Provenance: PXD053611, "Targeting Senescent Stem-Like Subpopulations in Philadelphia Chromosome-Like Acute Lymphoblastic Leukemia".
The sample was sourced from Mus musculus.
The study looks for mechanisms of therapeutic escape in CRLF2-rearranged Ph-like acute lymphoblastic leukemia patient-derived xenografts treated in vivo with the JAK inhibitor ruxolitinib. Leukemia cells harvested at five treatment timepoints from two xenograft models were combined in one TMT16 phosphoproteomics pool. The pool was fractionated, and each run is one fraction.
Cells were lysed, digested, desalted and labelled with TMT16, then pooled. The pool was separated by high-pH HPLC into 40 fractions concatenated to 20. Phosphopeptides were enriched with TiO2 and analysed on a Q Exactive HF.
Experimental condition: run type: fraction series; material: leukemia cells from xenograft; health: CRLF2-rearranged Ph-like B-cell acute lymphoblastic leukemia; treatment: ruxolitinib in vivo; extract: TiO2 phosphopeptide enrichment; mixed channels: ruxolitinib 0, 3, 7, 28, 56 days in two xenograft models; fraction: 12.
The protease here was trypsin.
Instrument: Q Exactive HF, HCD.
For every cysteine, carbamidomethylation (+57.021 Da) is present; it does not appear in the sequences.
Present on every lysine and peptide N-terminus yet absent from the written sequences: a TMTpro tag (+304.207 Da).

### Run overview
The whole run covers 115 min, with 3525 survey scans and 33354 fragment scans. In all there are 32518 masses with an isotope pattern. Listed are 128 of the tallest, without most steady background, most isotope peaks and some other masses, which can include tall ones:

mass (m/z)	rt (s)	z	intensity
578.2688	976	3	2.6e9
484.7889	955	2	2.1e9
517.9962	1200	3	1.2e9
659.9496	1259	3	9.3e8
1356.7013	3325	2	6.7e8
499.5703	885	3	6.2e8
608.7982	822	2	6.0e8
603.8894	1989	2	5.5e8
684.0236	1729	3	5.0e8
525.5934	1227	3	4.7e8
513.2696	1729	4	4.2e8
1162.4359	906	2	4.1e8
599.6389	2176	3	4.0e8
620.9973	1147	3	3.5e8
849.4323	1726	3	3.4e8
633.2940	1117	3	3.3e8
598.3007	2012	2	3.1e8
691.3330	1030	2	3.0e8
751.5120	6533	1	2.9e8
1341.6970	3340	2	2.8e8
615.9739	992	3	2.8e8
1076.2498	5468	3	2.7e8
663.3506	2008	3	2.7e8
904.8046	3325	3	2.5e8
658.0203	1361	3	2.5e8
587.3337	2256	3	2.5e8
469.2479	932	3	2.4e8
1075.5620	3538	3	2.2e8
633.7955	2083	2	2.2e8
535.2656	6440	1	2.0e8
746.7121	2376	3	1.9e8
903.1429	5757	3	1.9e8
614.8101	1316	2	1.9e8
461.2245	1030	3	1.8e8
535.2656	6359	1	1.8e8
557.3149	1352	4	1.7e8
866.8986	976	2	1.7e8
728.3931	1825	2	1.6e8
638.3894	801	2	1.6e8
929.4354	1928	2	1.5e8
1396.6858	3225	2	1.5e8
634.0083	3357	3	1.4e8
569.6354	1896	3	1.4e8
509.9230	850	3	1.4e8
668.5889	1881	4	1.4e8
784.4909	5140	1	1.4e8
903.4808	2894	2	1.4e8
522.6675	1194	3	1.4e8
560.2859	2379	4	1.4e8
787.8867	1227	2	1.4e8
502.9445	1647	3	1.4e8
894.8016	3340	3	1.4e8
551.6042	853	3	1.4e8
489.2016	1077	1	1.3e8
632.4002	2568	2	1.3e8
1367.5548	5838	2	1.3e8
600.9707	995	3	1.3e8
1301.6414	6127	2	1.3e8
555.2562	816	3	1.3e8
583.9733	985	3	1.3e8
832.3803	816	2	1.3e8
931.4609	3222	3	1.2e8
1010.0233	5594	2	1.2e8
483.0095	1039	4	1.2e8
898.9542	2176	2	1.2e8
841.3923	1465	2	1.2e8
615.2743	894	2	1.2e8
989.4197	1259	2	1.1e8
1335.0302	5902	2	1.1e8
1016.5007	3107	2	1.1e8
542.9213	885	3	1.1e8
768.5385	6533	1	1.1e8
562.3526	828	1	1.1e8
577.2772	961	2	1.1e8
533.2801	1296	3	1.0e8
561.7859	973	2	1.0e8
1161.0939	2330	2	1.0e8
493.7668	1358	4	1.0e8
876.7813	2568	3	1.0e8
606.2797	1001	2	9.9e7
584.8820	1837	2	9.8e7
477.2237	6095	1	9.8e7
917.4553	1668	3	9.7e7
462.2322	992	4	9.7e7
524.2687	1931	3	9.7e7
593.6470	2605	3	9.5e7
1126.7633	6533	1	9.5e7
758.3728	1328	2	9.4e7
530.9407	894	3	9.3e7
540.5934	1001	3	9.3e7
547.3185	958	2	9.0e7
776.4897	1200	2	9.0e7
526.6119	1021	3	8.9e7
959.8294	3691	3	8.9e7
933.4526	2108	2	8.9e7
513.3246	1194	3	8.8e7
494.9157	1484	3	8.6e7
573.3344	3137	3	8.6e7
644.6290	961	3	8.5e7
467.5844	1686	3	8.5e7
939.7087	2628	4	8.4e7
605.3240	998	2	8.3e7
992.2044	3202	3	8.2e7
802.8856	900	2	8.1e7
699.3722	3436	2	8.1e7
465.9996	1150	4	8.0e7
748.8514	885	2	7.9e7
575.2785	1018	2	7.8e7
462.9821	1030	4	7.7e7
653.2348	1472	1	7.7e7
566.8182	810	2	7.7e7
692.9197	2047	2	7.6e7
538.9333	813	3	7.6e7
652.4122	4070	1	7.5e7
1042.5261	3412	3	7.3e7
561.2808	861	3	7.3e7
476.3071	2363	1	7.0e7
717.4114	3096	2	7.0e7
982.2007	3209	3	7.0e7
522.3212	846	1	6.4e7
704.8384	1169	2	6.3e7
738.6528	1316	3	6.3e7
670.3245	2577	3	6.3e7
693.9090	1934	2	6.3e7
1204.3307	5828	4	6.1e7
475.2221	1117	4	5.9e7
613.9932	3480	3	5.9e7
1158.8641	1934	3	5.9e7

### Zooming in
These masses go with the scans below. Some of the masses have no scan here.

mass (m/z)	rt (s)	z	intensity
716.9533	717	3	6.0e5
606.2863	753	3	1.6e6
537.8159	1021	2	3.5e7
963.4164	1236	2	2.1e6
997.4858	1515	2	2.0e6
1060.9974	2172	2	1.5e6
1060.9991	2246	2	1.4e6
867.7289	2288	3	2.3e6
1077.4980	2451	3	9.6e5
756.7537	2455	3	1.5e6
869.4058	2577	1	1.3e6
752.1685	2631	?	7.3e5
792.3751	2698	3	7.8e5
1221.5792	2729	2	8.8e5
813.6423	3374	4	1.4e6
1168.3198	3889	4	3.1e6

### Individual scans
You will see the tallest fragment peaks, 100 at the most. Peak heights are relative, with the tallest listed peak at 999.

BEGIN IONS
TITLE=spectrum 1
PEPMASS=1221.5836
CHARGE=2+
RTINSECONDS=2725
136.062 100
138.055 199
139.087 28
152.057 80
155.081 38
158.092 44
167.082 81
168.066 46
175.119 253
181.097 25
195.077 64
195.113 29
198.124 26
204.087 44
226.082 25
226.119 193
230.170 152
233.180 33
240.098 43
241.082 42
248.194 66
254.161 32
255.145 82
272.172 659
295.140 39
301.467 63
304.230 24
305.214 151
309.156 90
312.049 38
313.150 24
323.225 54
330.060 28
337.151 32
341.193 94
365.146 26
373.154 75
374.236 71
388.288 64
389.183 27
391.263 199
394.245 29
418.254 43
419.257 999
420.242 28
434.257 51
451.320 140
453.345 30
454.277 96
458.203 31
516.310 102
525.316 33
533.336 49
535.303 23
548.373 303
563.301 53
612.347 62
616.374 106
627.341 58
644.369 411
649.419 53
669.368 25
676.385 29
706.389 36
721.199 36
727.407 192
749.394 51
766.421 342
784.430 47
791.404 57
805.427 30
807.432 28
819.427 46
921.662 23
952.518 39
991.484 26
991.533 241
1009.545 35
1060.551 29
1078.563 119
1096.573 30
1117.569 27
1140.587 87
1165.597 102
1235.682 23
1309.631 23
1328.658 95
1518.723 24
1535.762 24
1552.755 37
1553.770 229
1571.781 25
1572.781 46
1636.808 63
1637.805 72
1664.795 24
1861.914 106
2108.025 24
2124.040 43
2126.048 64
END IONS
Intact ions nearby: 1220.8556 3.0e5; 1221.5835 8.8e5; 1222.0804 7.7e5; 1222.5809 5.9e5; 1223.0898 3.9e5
Peaks accounted for: 175.12 (y(1)) | 272.17 (y(2)) | 419.26 (b(1)) | 516.31 (b(2)) | 644.37 (b(3)) | 158.09 (y(1)-NH3) | 254.16 (y(2)-H2O) | 255.15 (y(2)-NH3) | 341.19 (y(3)-H3PO4) | 454.28 (y(4)-H3PO4) | 525.32 (y(5)-H3PO4) | 612.35 (y(6)-H3PO4) | 669.37 (y(7)-H3PO4) | 766.42 (y(8)-H3PO4) | 991.53 (y(10)-H3PO4) | 1078.56 (y(11)-H3PO4) | 627.34 (b(3)-NH3) | 391.26 (a(1)) | 616.37 (a(3)) | 155.08 (int(PG)) | 198.12 (int(PQ-CO)) | 226.12 (int(PQ)) | 295.14 (int(SPQ-H2O)) | 313.15 (int(SPQ)) | 389.18 (int(PQY)) | 305.21 (whole tag)
Peptide call: NPQMPQYTSPQPGSALS(ph)PR as its M+2 isotope (75%)

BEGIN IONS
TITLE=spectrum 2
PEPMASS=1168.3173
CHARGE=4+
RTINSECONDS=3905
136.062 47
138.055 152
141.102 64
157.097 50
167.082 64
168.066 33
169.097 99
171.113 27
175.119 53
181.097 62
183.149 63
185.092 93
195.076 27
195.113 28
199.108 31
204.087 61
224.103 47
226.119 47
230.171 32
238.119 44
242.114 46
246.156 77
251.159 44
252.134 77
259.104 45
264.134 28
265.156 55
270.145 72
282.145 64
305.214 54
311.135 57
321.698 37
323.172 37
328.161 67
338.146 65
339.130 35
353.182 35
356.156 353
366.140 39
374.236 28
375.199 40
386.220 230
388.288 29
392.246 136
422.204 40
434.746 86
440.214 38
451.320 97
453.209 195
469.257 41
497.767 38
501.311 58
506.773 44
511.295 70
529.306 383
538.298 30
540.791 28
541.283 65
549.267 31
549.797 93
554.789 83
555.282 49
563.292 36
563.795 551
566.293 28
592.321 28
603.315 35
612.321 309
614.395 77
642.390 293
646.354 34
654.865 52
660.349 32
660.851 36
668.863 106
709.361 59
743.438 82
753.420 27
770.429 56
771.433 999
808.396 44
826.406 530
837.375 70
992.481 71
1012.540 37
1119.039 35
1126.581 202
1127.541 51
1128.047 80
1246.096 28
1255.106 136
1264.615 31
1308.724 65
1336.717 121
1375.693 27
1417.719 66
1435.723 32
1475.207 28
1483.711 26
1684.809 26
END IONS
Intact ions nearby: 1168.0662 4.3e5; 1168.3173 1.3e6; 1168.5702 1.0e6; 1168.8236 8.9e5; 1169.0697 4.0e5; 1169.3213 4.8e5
Peaks accounted for: nothing assigned
Peptide call: no confident match

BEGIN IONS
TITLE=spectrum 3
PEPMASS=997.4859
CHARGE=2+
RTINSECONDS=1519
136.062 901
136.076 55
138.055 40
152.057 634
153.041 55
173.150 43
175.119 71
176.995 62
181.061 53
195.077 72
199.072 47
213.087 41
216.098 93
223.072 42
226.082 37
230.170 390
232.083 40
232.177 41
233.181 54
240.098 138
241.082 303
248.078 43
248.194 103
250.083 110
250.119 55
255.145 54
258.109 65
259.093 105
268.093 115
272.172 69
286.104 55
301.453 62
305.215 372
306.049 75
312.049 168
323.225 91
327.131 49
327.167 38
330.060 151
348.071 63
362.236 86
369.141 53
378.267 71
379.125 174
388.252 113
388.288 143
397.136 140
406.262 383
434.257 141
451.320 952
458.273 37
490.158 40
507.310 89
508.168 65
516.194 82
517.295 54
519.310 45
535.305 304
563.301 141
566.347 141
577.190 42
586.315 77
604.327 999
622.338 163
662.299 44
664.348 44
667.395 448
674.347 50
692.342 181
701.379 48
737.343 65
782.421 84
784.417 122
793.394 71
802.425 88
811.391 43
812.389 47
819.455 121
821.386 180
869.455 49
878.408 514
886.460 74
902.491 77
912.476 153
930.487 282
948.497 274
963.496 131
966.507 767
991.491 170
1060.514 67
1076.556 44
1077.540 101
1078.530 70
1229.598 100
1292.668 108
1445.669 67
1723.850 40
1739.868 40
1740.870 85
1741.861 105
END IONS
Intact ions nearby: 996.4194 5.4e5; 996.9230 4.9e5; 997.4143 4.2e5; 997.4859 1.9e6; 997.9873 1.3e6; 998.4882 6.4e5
Peaks accounted for: 451.32 (y(1)) | 566.35 (y(2)) | 667.40 (y(3)) | 782.42 (y(4)) | 869.46 (y(5)) | 966.51 (y(6)) | 1292.67 (y(9)) | 406.26 (b(1)) | 535.31 (b(2)) | 1076.56 (y(7)-H2O) | 1077.54 (y(7)-NH3) | 517.30 (b(2)-H2O) | 604.33 (b(3)-H3PO4) | 701.38 (b(4)-H3PO4) | 802.43 (b(5)-H3PO4) | 930.49 (b(6)-H3PO4) | 1229.60 (b(9)-H3PO4) | 1445.67 (b(11)-H3PO4) | 378.27 (a(1)) | 507.31 (a(2)) | 948.50 (parent-H3PO4^2) | 327.17 (int(PTQ)) | 516.19 (int(PSDTD)) | 305.22 (whole tag)
Peptide call: TES(ph)PTQPSDTDK (80%) / TESPT(ph)QPSDTDK (15%)
These differ only in where the modification sits.

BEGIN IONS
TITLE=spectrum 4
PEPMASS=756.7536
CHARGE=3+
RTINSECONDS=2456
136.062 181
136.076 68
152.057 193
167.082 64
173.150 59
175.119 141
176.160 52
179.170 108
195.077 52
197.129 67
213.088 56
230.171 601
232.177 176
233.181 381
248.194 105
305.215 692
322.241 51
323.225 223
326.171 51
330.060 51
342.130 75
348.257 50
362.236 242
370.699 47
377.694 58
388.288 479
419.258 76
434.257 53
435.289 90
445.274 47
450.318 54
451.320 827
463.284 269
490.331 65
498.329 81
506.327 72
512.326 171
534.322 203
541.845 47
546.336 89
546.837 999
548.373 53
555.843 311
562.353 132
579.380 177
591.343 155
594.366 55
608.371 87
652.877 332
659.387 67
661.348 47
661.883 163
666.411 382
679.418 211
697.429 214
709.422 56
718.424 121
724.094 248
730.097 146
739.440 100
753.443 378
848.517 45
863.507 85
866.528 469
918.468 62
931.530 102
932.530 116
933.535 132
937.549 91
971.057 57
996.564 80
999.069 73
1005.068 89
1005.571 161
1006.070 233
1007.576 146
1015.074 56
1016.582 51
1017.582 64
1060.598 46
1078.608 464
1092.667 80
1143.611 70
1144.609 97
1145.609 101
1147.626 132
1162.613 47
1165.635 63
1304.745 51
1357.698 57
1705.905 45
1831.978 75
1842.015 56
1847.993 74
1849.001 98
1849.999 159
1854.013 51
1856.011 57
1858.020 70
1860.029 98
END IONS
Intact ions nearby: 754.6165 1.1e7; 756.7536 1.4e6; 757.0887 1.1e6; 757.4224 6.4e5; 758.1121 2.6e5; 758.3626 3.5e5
Peaks accounted for: 451.32 (y(1)) | 579.38 (y(2)) | 666.41 (y(3)) | 753.44 (y(4)) | 866.53 (y(5)) | 1078.61 (y(7)) | 362.24 (b(1)) | 463.28 (b(2)) | 534.32 (b(3)) | 591.34 (b(4)) | 512.33 (b(5)^2) | 562.35 (y(2)-NH3) | 848.52 (y(5)-H2O) | 1060.60 (y(7)-H2O) | 1147.63 (y(8)-H3PO4) | 445.27 (b(2)-H2O) | 1092.67 (b(6)-H3PO4) | 546.84 (b(6)-H3PO4^2) | 1304.75 (b(8)-H3PO4) | 652.88 (b(8)-H3PO4^2) | 709.42 (b(9)-H3PO4^2) | 435.29 (a(2)) | 506.33 (a(3)) | 724.09 (parent-H3PO4^3) | 213.09 (int(PD)) | 326.17 (int(PDL)) | 490.33 (int(GK)) | 305.22 (whole tag)
Peptide call: GTAGKS(ph)PDLSSQK (99%)

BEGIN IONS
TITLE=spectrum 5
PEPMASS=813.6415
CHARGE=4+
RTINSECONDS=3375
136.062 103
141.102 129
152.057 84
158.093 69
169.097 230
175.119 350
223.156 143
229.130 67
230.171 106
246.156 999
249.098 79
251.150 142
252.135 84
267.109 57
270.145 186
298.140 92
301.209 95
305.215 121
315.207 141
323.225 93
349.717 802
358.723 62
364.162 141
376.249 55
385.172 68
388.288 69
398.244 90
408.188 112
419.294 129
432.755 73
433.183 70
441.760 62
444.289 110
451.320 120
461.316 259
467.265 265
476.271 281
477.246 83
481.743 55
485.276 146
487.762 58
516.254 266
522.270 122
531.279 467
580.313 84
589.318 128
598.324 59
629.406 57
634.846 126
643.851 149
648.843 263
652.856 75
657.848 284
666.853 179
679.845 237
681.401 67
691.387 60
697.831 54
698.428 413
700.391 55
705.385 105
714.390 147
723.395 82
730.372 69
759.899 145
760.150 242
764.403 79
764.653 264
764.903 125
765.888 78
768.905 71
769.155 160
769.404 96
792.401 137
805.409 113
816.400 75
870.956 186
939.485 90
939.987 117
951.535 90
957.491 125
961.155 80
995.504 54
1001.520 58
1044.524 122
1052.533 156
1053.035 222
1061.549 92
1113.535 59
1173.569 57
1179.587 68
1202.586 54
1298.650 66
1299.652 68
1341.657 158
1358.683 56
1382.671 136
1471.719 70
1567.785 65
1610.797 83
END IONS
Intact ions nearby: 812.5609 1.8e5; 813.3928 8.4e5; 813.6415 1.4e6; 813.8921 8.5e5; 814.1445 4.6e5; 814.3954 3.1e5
Peaks accounted for: 175.12 (y(1)) | 246.16 (y(2)) | 522.27 (y(4)) | 487.76 (y(8)^2) | 1061.55 (y(9)) | 531.28 (y(9)^2) | 1358.68 (y(12)) | 679.85 (y(12)^2) | 730.37 (y(13)^2) | 765.89 (y(14)^2) | 870.96 (y(16)^2) | 939.49 (y(17)^2) | 1052.53 (y(19)^2) | 461.32 (b(1)) | 629.41 (b(3)) | 315.21 (b(3)^2) | 158.09 (y(1)-NH3) | 229.13 (y(2)-NH3) | 957.49 (y(8)-NH3) | 1044.52 (y(9)-NH3) | 1173.57 (y(10)-NH3) | 1341.66 (y(12)-NH3) | 1610.80 (y(15)-NH3) | 805.41 (y(15)-H2O^2) | 698.43 (b(4)-H3PO4) | 349.72 (b(4)-H3PO4^2) | 398.24 (b(5)-H3PO4^2) | 441.76 (b(6)-H3PO4^2) | 481.74 (b(6)-H2O^2) | 141.10 (int(PA-CO)) | 169.10 (int(PA)) | 223.16 (int(HL-CO)) | 249.10 (int(EH-H2O)) | 251.15 (int(HL)) | 252.14 (int(PAT-H2O)) | 267.11 (int(EH)) | 270.15 (int(PAT)) | 298.14 (int(PAE)) | 364.16 (int(PEH)) | 385.17 (int(PAES)) | 477.25 (int(PEHL)) | 305.22 (whole tag) | 939.99 (y(17)^2 M+1) | 1053.04 (y(19)^2 M+1)
Peptide call: RPAS(ph)PSS(ph)PEHLPATPAESPAQRFEAR as its M+1 isotope (55%) / RPAS(ph)PSSPEHLPAT(ph)PAESPAQRFEAR as its M+1 isotope (35%) / RPAS(ph)PS(ph)SPEHLPATPAESPAQRFEAR as its M+1 isotope (10%)
These differ only in where the modification sits.

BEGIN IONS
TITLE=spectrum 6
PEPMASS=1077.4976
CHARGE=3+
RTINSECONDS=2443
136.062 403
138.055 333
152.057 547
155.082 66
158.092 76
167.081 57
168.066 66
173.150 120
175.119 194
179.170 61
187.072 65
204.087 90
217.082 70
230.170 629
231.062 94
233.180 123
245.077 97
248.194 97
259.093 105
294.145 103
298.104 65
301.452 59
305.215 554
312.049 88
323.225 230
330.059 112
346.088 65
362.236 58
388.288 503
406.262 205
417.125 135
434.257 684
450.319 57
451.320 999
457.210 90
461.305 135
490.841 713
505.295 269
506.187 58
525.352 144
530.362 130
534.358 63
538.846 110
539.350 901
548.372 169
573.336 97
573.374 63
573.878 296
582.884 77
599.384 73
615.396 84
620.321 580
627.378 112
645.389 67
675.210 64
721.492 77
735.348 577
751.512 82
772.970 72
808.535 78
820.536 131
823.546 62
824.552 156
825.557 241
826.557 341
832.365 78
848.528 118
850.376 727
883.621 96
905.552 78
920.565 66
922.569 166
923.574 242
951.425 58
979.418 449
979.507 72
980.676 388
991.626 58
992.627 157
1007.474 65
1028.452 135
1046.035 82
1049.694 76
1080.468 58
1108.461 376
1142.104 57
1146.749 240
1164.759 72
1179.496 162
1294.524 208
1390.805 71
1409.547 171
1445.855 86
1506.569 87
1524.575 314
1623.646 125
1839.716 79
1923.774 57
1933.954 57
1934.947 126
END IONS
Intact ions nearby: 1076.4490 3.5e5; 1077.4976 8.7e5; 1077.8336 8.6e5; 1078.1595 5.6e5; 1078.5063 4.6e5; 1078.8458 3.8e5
Peaks accounted for: 451.32 (y(1)) | 883.62 (y(2)) | 980.68 (y(3)) | 490.84 (y(3)^2) | 434.26 (b(1)) | 505.30 (b(2)) | 620.32 (b(3)) | 735.35 (b(4)) | 850.38 (b(5)) | 979.42 (b(6)) | 1108.46 (b(7)) | 1179.50 (b(8)) | 1294.52 (b(9)) | 1409.55 (b(10)) | 1524.58 (b(11)) | 1623.65 (b(12)) | 1839.72 (b(14)) | 1049.69 (y(4)-H3PO4) | 525.35 (y(4)-H3PO4^2) | 1146.75 (y(5)-H3PO4) | 573.88 (y(5)-H3PO4^2) | 832.37 (b(5)-H2O) | 1506.57 (b(11)-H2O) | 406.26 (a(1)) | 951.43 (a(6)) | 1080.47 (a(7)) | 187.07 (int(AD)) | 217.08 (int(SE)) | 231.06 (int(DD)) | 245.08 (int(DE)) | 259.09 (int(EE)) | 346.09 (int(DDD)) | 417.13 (int(ADDD)) | 530.36 (int(PK)) | 305.22 (whole tag)
Peptide call: EADDDEEADDDVSEM(ox)PS(ph)PKK (98%)

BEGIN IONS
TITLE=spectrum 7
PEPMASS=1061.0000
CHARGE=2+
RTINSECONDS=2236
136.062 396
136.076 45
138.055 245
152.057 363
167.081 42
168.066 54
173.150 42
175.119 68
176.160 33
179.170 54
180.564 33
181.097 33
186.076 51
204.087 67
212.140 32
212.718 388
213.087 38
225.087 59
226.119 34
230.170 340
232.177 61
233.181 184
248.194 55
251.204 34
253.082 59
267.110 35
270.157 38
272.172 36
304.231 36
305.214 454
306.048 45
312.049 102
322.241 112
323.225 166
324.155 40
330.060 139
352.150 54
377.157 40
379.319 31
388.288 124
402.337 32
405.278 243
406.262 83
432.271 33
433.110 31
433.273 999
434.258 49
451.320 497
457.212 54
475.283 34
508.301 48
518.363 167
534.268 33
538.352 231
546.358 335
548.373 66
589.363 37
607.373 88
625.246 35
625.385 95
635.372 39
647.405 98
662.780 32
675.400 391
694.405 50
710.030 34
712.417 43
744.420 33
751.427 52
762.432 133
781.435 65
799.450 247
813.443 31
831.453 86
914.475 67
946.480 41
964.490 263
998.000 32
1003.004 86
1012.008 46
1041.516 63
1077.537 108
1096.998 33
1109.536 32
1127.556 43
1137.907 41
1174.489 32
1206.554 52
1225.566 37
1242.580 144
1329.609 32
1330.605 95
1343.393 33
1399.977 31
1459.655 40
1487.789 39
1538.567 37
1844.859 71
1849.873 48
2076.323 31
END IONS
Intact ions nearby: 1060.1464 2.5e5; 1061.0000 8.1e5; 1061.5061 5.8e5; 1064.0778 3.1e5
Peaks accounted for: 451.32 (y(1)) | 538.35 (y(2)) | 625.39 (y(3)) | 712.42 (y(4)) | 799.45 (y(5)) | 914.48 (y(6)) | 1077.54 (y(7)) | 433.27 (b(1)) | 546.36 (b(2)) | 675.40 (b(3)) | 762.43 (b(4)) | 607.37 (y(3)-H2O) | 694.41 (y(4)-H2O) | 781.44 (y(5)-H2O) | 744.42 (b(4)-H2O) | 831.45 (b(5)-H3PO4) | 946.48 (b(6)-H3PO4) | 1109.54 (b(7)-H3PO4) | 405.28 (a(1)) | 518.36 (a(2)) | 647.41 (a(3)) | 1012.01 (parent-H3PO4^2) | 136.08 (imm(Y)) | 305.21 (whole tag)
Peptide call: QIESS(ph)DYDSSSSK (65%) / QIESSDYDS(ph)SSSK (15%) / QIESSDYDSS(ph)SSK (10%) / QIESSDY(ph)DSSSSK (5%)
These differ only in where the modification sits.

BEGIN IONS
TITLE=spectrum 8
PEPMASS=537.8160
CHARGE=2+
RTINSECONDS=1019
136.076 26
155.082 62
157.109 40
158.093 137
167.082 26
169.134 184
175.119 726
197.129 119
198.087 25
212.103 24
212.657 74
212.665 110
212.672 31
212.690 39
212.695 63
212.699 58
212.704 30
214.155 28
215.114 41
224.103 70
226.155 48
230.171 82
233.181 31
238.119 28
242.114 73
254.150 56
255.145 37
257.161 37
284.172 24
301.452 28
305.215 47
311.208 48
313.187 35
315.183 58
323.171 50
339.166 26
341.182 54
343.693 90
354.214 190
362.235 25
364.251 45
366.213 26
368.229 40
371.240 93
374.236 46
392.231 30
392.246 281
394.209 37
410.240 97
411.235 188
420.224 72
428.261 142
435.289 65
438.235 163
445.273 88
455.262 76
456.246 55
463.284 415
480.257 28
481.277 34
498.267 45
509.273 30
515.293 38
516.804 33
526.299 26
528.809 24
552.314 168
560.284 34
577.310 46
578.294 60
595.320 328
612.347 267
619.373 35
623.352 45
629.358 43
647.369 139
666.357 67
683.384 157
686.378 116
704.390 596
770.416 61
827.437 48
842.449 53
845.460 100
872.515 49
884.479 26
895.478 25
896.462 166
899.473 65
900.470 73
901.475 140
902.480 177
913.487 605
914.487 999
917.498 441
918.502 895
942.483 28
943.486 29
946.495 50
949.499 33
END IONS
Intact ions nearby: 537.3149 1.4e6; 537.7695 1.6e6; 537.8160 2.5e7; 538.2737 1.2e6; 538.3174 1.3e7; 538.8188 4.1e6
Peaks accounted for: 175.12 (y(1)) | 371.24 (y(3)) | 428.26 (y(4)) | 515.29 (y(5)) | 612.35 (y(6)) | 683.38 (y(7)) | 392.25 (b(1)) | 463.28 (b(2)) | 647.37 (b(4)) | 704.39 (b(5)) | 157.11 (y(1)-H2O) | 158.09 (y(1)-NH3) | 257.16 (y(2)-NH3) | 354.21 (y(3)-NH3) | 411.24 (y(4)-NH3) | 498.27 (y(5)-NH3) | 595.32 (y(6)-NH3) | 666.36 (y(7)-NH3) | 445.27 (b(2)-H2O) | 629.36 (b(4)-H2O) | 686.38 (b(5)-H2O) | 364.25 (a(1)) | 435.29 (a(2)) | 619.37 (a(4)) | 528.81 (parent-H2O^2) | 224.10 (int(PSG-H2O)) | 242.11 (int(PSG)) | 254.15 (int(GPV)) | 339.17 (int(PSGP)) | 341.18 (int(SGPV)) | 438.24 (int(PSGPV)) | 305.22 (whole tag)
Peptide call: SAPSGPVR (99%)

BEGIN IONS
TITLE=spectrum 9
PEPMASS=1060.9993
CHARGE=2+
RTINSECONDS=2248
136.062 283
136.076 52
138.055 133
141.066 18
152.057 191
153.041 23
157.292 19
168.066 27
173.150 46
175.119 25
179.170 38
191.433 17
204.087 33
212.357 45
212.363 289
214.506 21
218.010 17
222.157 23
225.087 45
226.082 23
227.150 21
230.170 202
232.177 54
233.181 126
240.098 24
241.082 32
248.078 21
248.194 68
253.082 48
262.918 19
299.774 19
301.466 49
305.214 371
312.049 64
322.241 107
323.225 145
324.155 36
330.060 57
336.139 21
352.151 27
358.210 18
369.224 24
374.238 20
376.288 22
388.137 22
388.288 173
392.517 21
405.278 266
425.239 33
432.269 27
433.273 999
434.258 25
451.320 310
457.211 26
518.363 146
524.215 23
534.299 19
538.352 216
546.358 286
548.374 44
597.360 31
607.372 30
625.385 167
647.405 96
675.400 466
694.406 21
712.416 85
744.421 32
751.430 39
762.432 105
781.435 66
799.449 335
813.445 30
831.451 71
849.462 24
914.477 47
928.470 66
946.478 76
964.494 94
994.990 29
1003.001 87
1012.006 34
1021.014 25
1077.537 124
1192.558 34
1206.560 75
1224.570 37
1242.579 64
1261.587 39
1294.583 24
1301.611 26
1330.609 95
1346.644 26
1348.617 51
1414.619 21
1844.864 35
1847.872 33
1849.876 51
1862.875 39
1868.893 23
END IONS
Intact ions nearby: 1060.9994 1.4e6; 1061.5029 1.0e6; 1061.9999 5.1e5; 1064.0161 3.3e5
Peaks accounted for: 451.32 (y(1)) | 538.35 (y(2)) | 625.39 (y(3)) | 712.42 (y(4)) | 799.45 (y(5)) | 914.48 (y(6)) | 1077.54 (y(7)) | 1192.56 (y(8)) | 433.27 (b(1)) | 546.36 (b(2)) | 675.40 (b(3)) | 762.43 (b(4)) | 607.37 (y(3)-H2O) | 694.41 (y(4)-H2O) | 781.44 (y(5)-H2O) | 1261.59 (y(9)-H3PO4) | 1348.62 (y(10)-H3PO4) | 744.42 (b(4)-H2O) | 831.45 (b(5)-H3PO4) | 946.48 (b(6)-H3PO4) | 1224.57 (b(8)-H3PO4) | 405.28 (a(1)) | 518.36 (a(2)) | 647.41 (a(3)) | 1012.01 (parent-H3PO4^2) | 136.08 (imm(Y)) | 305.21 (whole tag)
Peptide call: QIESS(ph)DYDSSSSK (98%)

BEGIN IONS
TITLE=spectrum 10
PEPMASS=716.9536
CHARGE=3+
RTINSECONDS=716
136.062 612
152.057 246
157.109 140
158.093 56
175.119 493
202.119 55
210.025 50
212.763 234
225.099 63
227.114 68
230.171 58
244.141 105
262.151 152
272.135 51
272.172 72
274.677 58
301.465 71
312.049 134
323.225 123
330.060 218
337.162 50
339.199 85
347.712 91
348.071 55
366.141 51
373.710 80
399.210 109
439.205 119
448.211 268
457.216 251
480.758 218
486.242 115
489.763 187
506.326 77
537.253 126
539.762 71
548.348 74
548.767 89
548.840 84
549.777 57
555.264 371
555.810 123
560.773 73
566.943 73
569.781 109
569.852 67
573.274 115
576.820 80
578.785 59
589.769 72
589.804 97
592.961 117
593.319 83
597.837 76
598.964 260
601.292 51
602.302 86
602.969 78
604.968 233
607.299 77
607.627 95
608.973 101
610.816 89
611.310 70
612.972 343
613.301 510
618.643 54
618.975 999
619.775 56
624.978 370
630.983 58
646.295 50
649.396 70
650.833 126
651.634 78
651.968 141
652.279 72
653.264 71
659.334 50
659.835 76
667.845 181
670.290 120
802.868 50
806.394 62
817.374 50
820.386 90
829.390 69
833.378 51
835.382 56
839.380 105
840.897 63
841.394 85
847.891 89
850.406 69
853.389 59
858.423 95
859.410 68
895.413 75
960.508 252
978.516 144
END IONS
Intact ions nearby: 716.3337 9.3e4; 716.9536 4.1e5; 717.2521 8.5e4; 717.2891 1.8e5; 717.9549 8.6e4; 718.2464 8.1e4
Peaks accounted for: 175.12 (y(1)) | 262.15 (y(2)) | 399.21 (y(3)) | 486.24 (y(4)) | 548.35 (b(2)) | 274.68 (b(2)^2) | 339.20 (b(3)^2) | 157.11 (y(1)-H2O) | 158.09 (y(1)-NH3) | 244.14 (y(2)-H2O) | 555.26 (y(5)-H3PO4) | 670.29 (y(6)-H3PO4) | 373.71 (b(4)-H3PO4^2) | 960.51 (b(6)-H3PO4) | 480.76 (b(6)-H3PO4^2) | 649.40 (a(3))
Peptide call: SRES(ph)VDS(ph)RDS(ph)SHSR (85%) / SRES(ph)VDS(ph)RDSS(ph)HSR (10%)
These differ only in where the modification sits.

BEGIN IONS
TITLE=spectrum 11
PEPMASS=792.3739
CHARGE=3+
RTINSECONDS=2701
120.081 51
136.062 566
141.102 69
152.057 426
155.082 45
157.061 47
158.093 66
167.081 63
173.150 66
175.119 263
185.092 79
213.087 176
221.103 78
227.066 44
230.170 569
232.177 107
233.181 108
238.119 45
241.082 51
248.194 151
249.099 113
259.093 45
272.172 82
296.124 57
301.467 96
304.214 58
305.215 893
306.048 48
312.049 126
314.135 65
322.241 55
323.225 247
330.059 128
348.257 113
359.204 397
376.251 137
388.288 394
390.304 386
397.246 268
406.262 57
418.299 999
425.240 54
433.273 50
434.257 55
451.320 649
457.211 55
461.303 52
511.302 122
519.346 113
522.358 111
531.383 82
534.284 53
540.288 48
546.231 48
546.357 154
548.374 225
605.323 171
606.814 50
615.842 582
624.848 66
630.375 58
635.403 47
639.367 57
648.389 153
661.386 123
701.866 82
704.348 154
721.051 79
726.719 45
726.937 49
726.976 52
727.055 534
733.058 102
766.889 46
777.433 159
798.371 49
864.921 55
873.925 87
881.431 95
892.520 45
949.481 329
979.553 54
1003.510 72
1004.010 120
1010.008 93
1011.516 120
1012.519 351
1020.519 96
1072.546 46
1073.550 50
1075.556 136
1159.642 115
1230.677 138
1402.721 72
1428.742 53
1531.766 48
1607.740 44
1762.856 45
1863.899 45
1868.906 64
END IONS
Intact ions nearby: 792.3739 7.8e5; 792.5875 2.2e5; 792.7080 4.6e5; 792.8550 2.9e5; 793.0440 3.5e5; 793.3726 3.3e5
Peaks accounted for: 451.32 (y(1)) | 304.21 (y(2)^2) | 397.25 (y(4)^2) | 511.30 (y(6)^2) | 418.30 (b(1)) | 519.35 (b(2)) | 648.39 (b(3)) | 777.43 (b(4)) | 949.48 (b(6)) | 1020.52 (b(7)) | 630.38 (b(3)-H2O) | 390.30 (a(1)) | 305.22 (whole tag)
Peptide call: ITEEGDAS(ph)S(ph)VEGERK (99%)

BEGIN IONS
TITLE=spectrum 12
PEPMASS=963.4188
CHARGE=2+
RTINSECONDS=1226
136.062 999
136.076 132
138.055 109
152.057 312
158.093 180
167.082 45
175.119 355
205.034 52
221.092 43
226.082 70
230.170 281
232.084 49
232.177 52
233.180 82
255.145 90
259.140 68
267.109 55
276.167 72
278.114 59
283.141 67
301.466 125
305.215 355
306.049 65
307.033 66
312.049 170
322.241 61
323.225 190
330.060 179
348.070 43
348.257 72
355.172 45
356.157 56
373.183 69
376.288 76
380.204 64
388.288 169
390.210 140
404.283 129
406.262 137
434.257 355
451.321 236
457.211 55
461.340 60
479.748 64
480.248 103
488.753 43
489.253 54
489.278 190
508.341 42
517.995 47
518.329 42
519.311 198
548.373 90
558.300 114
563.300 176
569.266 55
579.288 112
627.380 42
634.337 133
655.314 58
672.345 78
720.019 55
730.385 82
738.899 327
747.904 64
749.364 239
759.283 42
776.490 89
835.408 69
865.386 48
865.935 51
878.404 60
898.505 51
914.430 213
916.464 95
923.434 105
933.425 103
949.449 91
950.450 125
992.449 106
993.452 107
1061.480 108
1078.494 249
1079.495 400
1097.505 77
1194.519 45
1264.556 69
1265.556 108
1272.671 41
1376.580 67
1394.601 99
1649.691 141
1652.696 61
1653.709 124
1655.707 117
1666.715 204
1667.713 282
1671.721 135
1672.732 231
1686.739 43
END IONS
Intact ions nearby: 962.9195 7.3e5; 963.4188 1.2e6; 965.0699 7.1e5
Peaks accounted for: 175.12 (y(1)) | 276.17 (y(2)) | 390.21 (y(3)) | 489.28 (y(4)) | 434.26 (b(1)) | 563.30 (b(2)) | 634.34 (b(3)) | 749.36 (b(4)) | 878.40 (b(5)) | 992.45 (b(6)) | 158.09 (y(1)-NH3) | 259.14 (y(2)-NH3) | 373.18 (y(3)-NH3) | 558.30 (y(5)-H3PO4) | 672.35 (y(6)-H3PO4) | 835.41 (y(7)-H3PO4) | 949.45 (y(8)-H3PO4) | 1078.49 (y(9)-H3PO4) | 1264.56 (y(11)-H3PO4) | 406.26 (a(1)) | 136.08 (imm(Y)) | 305.22 (whole tag) | 950.45 (y(8)-H3PO4 M+1) | 993.45 (b(6) M+1) | 1079.50 (y(9)-H3PO4 M+1) | 1265.56 (y(11)-H3PO4 M+1)
Peptide call: EEADENYNS(ph)VNTR as its M+1 isotope (99%)

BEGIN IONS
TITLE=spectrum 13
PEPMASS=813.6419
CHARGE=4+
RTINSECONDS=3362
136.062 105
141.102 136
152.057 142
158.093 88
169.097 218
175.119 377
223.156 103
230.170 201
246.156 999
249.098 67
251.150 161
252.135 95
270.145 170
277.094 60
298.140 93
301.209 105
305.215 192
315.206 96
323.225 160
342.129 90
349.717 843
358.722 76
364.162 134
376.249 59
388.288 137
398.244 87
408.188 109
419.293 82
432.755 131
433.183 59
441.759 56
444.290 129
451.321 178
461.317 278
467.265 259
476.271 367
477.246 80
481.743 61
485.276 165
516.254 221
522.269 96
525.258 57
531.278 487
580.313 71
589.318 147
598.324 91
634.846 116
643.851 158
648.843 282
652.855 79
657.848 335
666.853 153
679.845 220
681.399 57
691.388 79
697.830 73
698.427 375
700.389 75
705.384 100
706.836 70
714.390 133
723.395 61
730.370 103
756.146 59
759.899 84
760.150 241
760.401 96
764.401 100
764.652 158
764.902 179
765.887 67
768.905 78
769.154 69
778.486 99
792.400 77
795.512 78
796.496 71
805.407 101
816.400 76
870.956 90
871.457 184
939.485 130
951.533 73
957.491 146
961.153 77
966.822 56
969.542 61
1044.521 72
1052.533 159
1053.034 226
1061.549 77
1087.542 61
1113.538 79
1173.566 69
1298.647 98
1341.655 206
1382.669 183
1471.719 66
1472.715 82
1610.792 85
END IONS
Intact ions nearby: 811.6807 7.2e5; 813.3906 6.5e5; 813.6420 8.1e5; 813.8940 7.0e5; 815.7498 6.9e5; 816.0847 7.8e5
Peaks accounted for: 175.12 (y(1)) | 246.16 (y(2)) | 522.27 (y(4)) | 1061.55 (y(9)) | 531.28 (y(9)^2) | 679.85 (y(12)^2) | 730.37 (y(13)^2) | 765.89 (y(14)^2) | 870.96 (y(16)^2) | 939.49 (y(17)^2) | 1052.53 (y(19)^2) | 461.32 (b(1)) | 315.21 (b(3)^2) | 158.09 (y(1)-NH3) | 957.49 (y(8)-NH3) | 1044.52 (y(9)-NH3) | 1173.57 (y(10)-NH3) | 1341.66 (y(12)-NH3) | 1610.79 (y(15)-NH3) | 805.41 (y(15)-H2O^2) | 698.43 (b(4)-H3PO4) | 349.72 (b(4)-H3PO4^2) | 398.24 (b(5)-H3PO4^2) | 441.76 (b(6)-H3PO4^2) | 481.74 (b(6)-H2O^2) | 525.26 (b(7)-H3PO4^2) | 706.84 (b(10)-H3PO4^2) | 252.14 (int(PAT-H2O)) | 270.15 (int(PAT)) | 298.14 (int(PAE)) | 364.16 (int(PEH)) | 477.25 (int(PEHL)) | 305.22 (whole tag) | 871.46 (y(16)^2 M+1) | 1053.03 (y(19)^2 M+1)
Peptide call: RPAS(ph)PSS(ph)PEHLPATPAESPAQRFEAR as its M+1 isotope (85%) / RPAS(ph)PS(ph)SPEHLPATPAESPAQRFEAR as its M+1 isotope (10%)
These differ only in where the modification sits.

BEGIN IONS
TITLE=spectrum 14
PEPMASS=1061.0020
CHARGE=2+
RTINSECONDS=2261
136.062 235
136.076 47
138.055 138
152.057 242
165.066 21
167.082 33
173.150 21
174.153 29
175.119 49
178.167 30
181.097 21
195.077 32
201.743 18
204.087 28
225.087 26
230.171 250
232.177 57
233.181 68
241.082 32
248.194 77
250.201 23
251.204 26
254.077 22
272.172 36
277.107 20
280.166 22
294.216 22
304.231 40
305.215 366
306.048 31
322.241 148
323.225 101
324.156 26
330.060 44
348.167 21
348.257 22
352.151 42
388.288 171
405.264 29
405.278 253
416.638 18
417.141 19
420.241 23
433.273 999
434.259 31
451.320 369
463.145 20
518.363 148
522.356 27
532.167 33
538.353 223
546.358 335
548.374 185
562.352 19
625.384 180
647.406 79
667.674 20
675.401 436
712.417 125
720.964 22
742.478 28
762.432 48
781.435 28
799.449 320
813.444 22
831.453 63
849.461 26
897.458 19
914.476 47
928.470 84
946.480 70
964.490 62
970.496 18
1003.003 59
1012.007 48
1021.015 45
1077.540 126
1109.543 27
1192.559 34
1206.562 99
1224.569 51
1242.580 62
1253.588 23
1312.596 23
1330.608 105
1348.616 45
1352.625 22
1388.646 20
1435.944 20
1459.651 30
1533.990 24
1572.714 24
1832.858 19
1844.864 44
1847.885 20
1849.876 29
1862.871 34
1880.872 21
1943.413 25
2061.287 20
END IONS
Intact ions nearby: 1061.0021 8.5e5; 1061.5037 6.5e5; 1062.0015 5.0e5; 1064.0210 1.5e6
Same precursor as scan 9 and at about the same time. Recurring here: that scan's y(1), y(2), y(3), y(4), y(5), y(6), y(7) and y(8).
Peaks accounted for: 451.32 (y(1)) | 538.35 (y(2)) | 625.38 (y(3)) | 712.42 (y(4)) | 799.45 (y(5)) | 914.48 (y(6)) | 1077.54 (y(7)) | 1192.56 (y(8)) | 433.27 (b(1)) | 546.36 (b(2)) | 675.40 (b(3)) | 762.43 (b(4)) | 781.44 (y(5)-H2O) | 1348.62 (y(10)-H3PO4) | 831.45 (b(5)-H3PO4) | 946.48 (b(6)-H3PO4) | 1109.54 (b(7)-H3PO4) | 1224.57 (b(8)-H3PO4) | 1572.71 (b(12)-H3PO4) | 405.28 (a(1)) | 518.36 (a(2)) | 647.41 (a(3)) | 1012.01 (parent-H3PO4^2) | 136.08 (imm(Y)) | 305.22 (whole tag)
Peptide call: QIESS(ph)DYDSSSSK (98%)

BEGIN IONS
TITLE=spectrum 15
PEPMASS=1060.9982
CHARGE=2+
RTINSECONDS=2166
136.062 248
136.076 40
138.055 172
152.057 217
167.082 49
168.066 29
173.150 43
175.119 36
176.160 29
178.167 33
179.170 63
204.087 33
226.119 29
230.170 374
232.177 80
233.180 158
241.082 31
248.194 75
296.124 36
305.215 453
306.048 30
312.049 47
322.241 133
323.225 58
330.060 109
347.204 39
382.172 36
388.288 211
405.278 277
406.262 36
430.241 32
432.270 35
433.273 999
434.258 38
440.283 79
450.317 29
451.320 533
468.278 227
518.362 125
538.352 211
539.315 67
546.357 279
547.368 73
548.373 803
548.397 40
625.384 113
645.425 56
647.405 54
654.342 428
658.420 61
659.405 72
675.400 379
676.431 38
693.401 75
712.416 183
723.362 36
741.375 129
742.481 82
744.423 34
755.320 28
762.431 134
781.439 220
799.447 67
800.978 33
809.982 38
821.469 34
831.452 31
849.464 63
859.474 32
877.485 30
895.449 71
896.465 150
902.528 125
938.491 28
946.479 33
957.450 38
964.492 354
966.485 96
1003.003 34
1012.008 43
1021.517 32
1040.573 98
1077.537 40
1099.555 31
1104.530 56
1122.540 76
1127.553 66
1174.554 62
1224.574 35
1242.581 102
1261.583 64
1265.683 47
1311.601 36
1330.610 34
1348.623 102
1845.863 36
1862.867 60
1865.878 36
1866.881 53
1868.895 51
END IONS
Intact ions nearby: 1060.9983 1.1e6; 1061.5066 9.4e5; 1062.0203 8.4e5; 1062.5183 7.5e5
The same precursor as scan 9. A modification may sit on another residue here, which would move the fragments between the two sites. Shared peaks include that scan's b(1), b(2), b(3), b(4), y(1), y(2), y(3) and y(4).
Peaks accounted for: 451.32 (y(1)) | 538.35 (y(2)) | 625.38 (y(3)) | 712.42 (y(4)) | 433.27 (b(1)) | 546.36 (b(2)) | 675.40 (b(3)) | 762.43 (b(4)) | 849.46 (b(5)) | 964.49 (b(6)) | 1127.55 (b(7)) | 1242.58 (b(8)) | 781.44 (y(5)-H3PO4) | 896.47 (y(6)-H3PO4) | 1174.55 (y(8)-H3PO4) | 1261.58 (y(9)-H3PO4) | 1348.62 (y(10)-H3PO4) | 744.42 (b(4)-H2O) | 831.45 (b(5)-H2O) | 946.48 (b(6)-H2O) | 1224.57 (b(8)-H2O) | 1311.60 (b(9)-H3PO4) | 405.28 (a(1)) | 518.36 (a(2)) | 647.41 (a(3)) | 821.47 (a(5)) | 1099.56 (a(7)) | 1012.01 (parent-H3PO4^2) | 136.08 (imm(Y)) | 305.22 (whole tag)
Peptide call: QIESSDYDS(ph)SSSK (98%)

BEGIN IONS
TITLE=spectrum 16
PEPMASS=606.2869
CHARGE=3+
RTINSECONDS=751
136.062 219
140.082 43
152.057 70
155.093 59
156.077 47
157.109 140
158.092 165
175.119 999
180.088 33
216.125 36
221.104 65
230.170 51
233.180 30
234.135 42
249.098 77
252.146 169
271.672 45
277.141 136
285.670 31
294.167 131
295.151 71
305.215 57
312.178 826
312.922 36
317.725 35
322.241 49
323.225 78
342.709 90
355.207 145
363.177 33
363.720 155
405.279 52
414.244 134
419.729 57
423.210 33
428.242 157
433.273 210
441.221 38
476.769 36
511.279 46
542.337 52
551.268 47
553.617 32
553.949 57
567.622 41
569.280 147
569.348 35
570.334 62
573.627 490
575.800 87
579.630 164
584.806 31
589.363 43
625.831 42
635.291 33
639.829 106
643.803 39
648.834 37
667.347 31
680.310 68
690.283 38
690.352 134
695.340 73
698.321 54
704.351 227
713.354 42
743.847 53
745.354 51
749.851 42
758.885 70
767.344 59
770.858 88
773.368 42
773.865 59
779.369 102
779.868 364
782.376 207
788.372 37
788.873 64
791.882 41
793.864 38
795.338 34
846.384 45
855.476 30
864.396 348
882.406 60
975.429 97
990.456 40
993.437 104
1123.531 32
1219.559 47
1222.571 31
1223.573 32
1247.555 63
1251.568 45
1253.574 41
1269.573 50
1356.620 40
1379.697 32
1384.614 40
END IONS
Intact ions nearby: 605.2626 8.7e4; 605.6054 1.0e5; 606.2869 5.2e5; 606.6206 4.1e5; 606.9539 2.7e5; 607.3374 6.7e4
Peaks accounted for: 175.12 (y(1)) | 312.18 (y(2)) | 441.22 (y(3)) | 569.28 (y(4)) | 698.32 (y(5)) | 433.27 (b(1)) | 570.33 (b(2)) | 285.67 (b(2)^2) | 363.72 (b(3)^2) | 855.48 (b(4)) | 428.24 (b(4)^2) | 476.77 (b(5)^2) | 157.11 (y(1)-H2O) | 158.09 (y(1)-NH3) | 294.17 (y(2)-H2O) | 295.15 (y(2)-NH3) | 423.21 (y(3)-H2O) | 551.27 (y(4)-H2O) | 680.31 (y(5)-H2O) | 767.34 (y(6)-H3PO4) | 864.40 (y(7)-H3PO4) | 993.44 (y(8)-H3PO4) | 643.80 (y(10)-H3PO4^2) | 355.21 (b(3)-NH3^2) | 419.73 (b(4)-NH3^2) | 511.28 (b(6)-H3PO4^2) | 575.80 (b(7)-H3PO4^2) | 639.83 (b(8)-H3PO4^2) | 704.35 (b(9)-H3PO4^2) | 405.28 (a(1)) | 542.34 (a(2)) | 573.63 (parent-H3PO4^3) | 305.22 (whole tag)
Peptide call: QHREPS(ph)EQEHR (99%)

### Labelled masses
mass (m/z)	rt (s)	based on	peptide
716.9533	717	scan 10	SRES(ph)VDS(ph)RDS(ph)SHSR (site uncertain)
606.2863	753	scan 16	QHREPS(ph)EQEHR
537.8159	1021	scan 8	SAPSGPVR
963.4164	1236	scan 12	EEADENYNS(ph)VNTR as its M+1 isotope
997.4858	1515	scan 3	TES(ph)PTQPSDTDK (site uncertain)
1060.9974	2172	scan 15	QIESSDYDS(ph)SSSK
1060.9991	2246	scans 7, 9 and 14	QIESS(ph)DYDSSSSK
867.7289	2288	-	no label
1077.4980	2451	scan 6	EADDDEEADDDVSEM(ox)PS(ph)PKK
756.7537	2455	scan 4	GTAGKS(ph)PDLSSQK
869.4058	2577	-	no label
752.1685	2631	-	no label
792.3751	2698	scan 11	ITEEGDAS(ph)S(ph)VEGERK
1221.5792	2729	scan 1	NPQMPQYTSPQPGSALS(ph)PR as its M+2 isotope (uncertain)
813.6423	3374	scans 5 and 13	RPAS(ph)PSS(ph)PEHLPATPAESPAQRFEAR as its M+1 isotope (site uncertain)
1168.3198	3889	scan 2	no label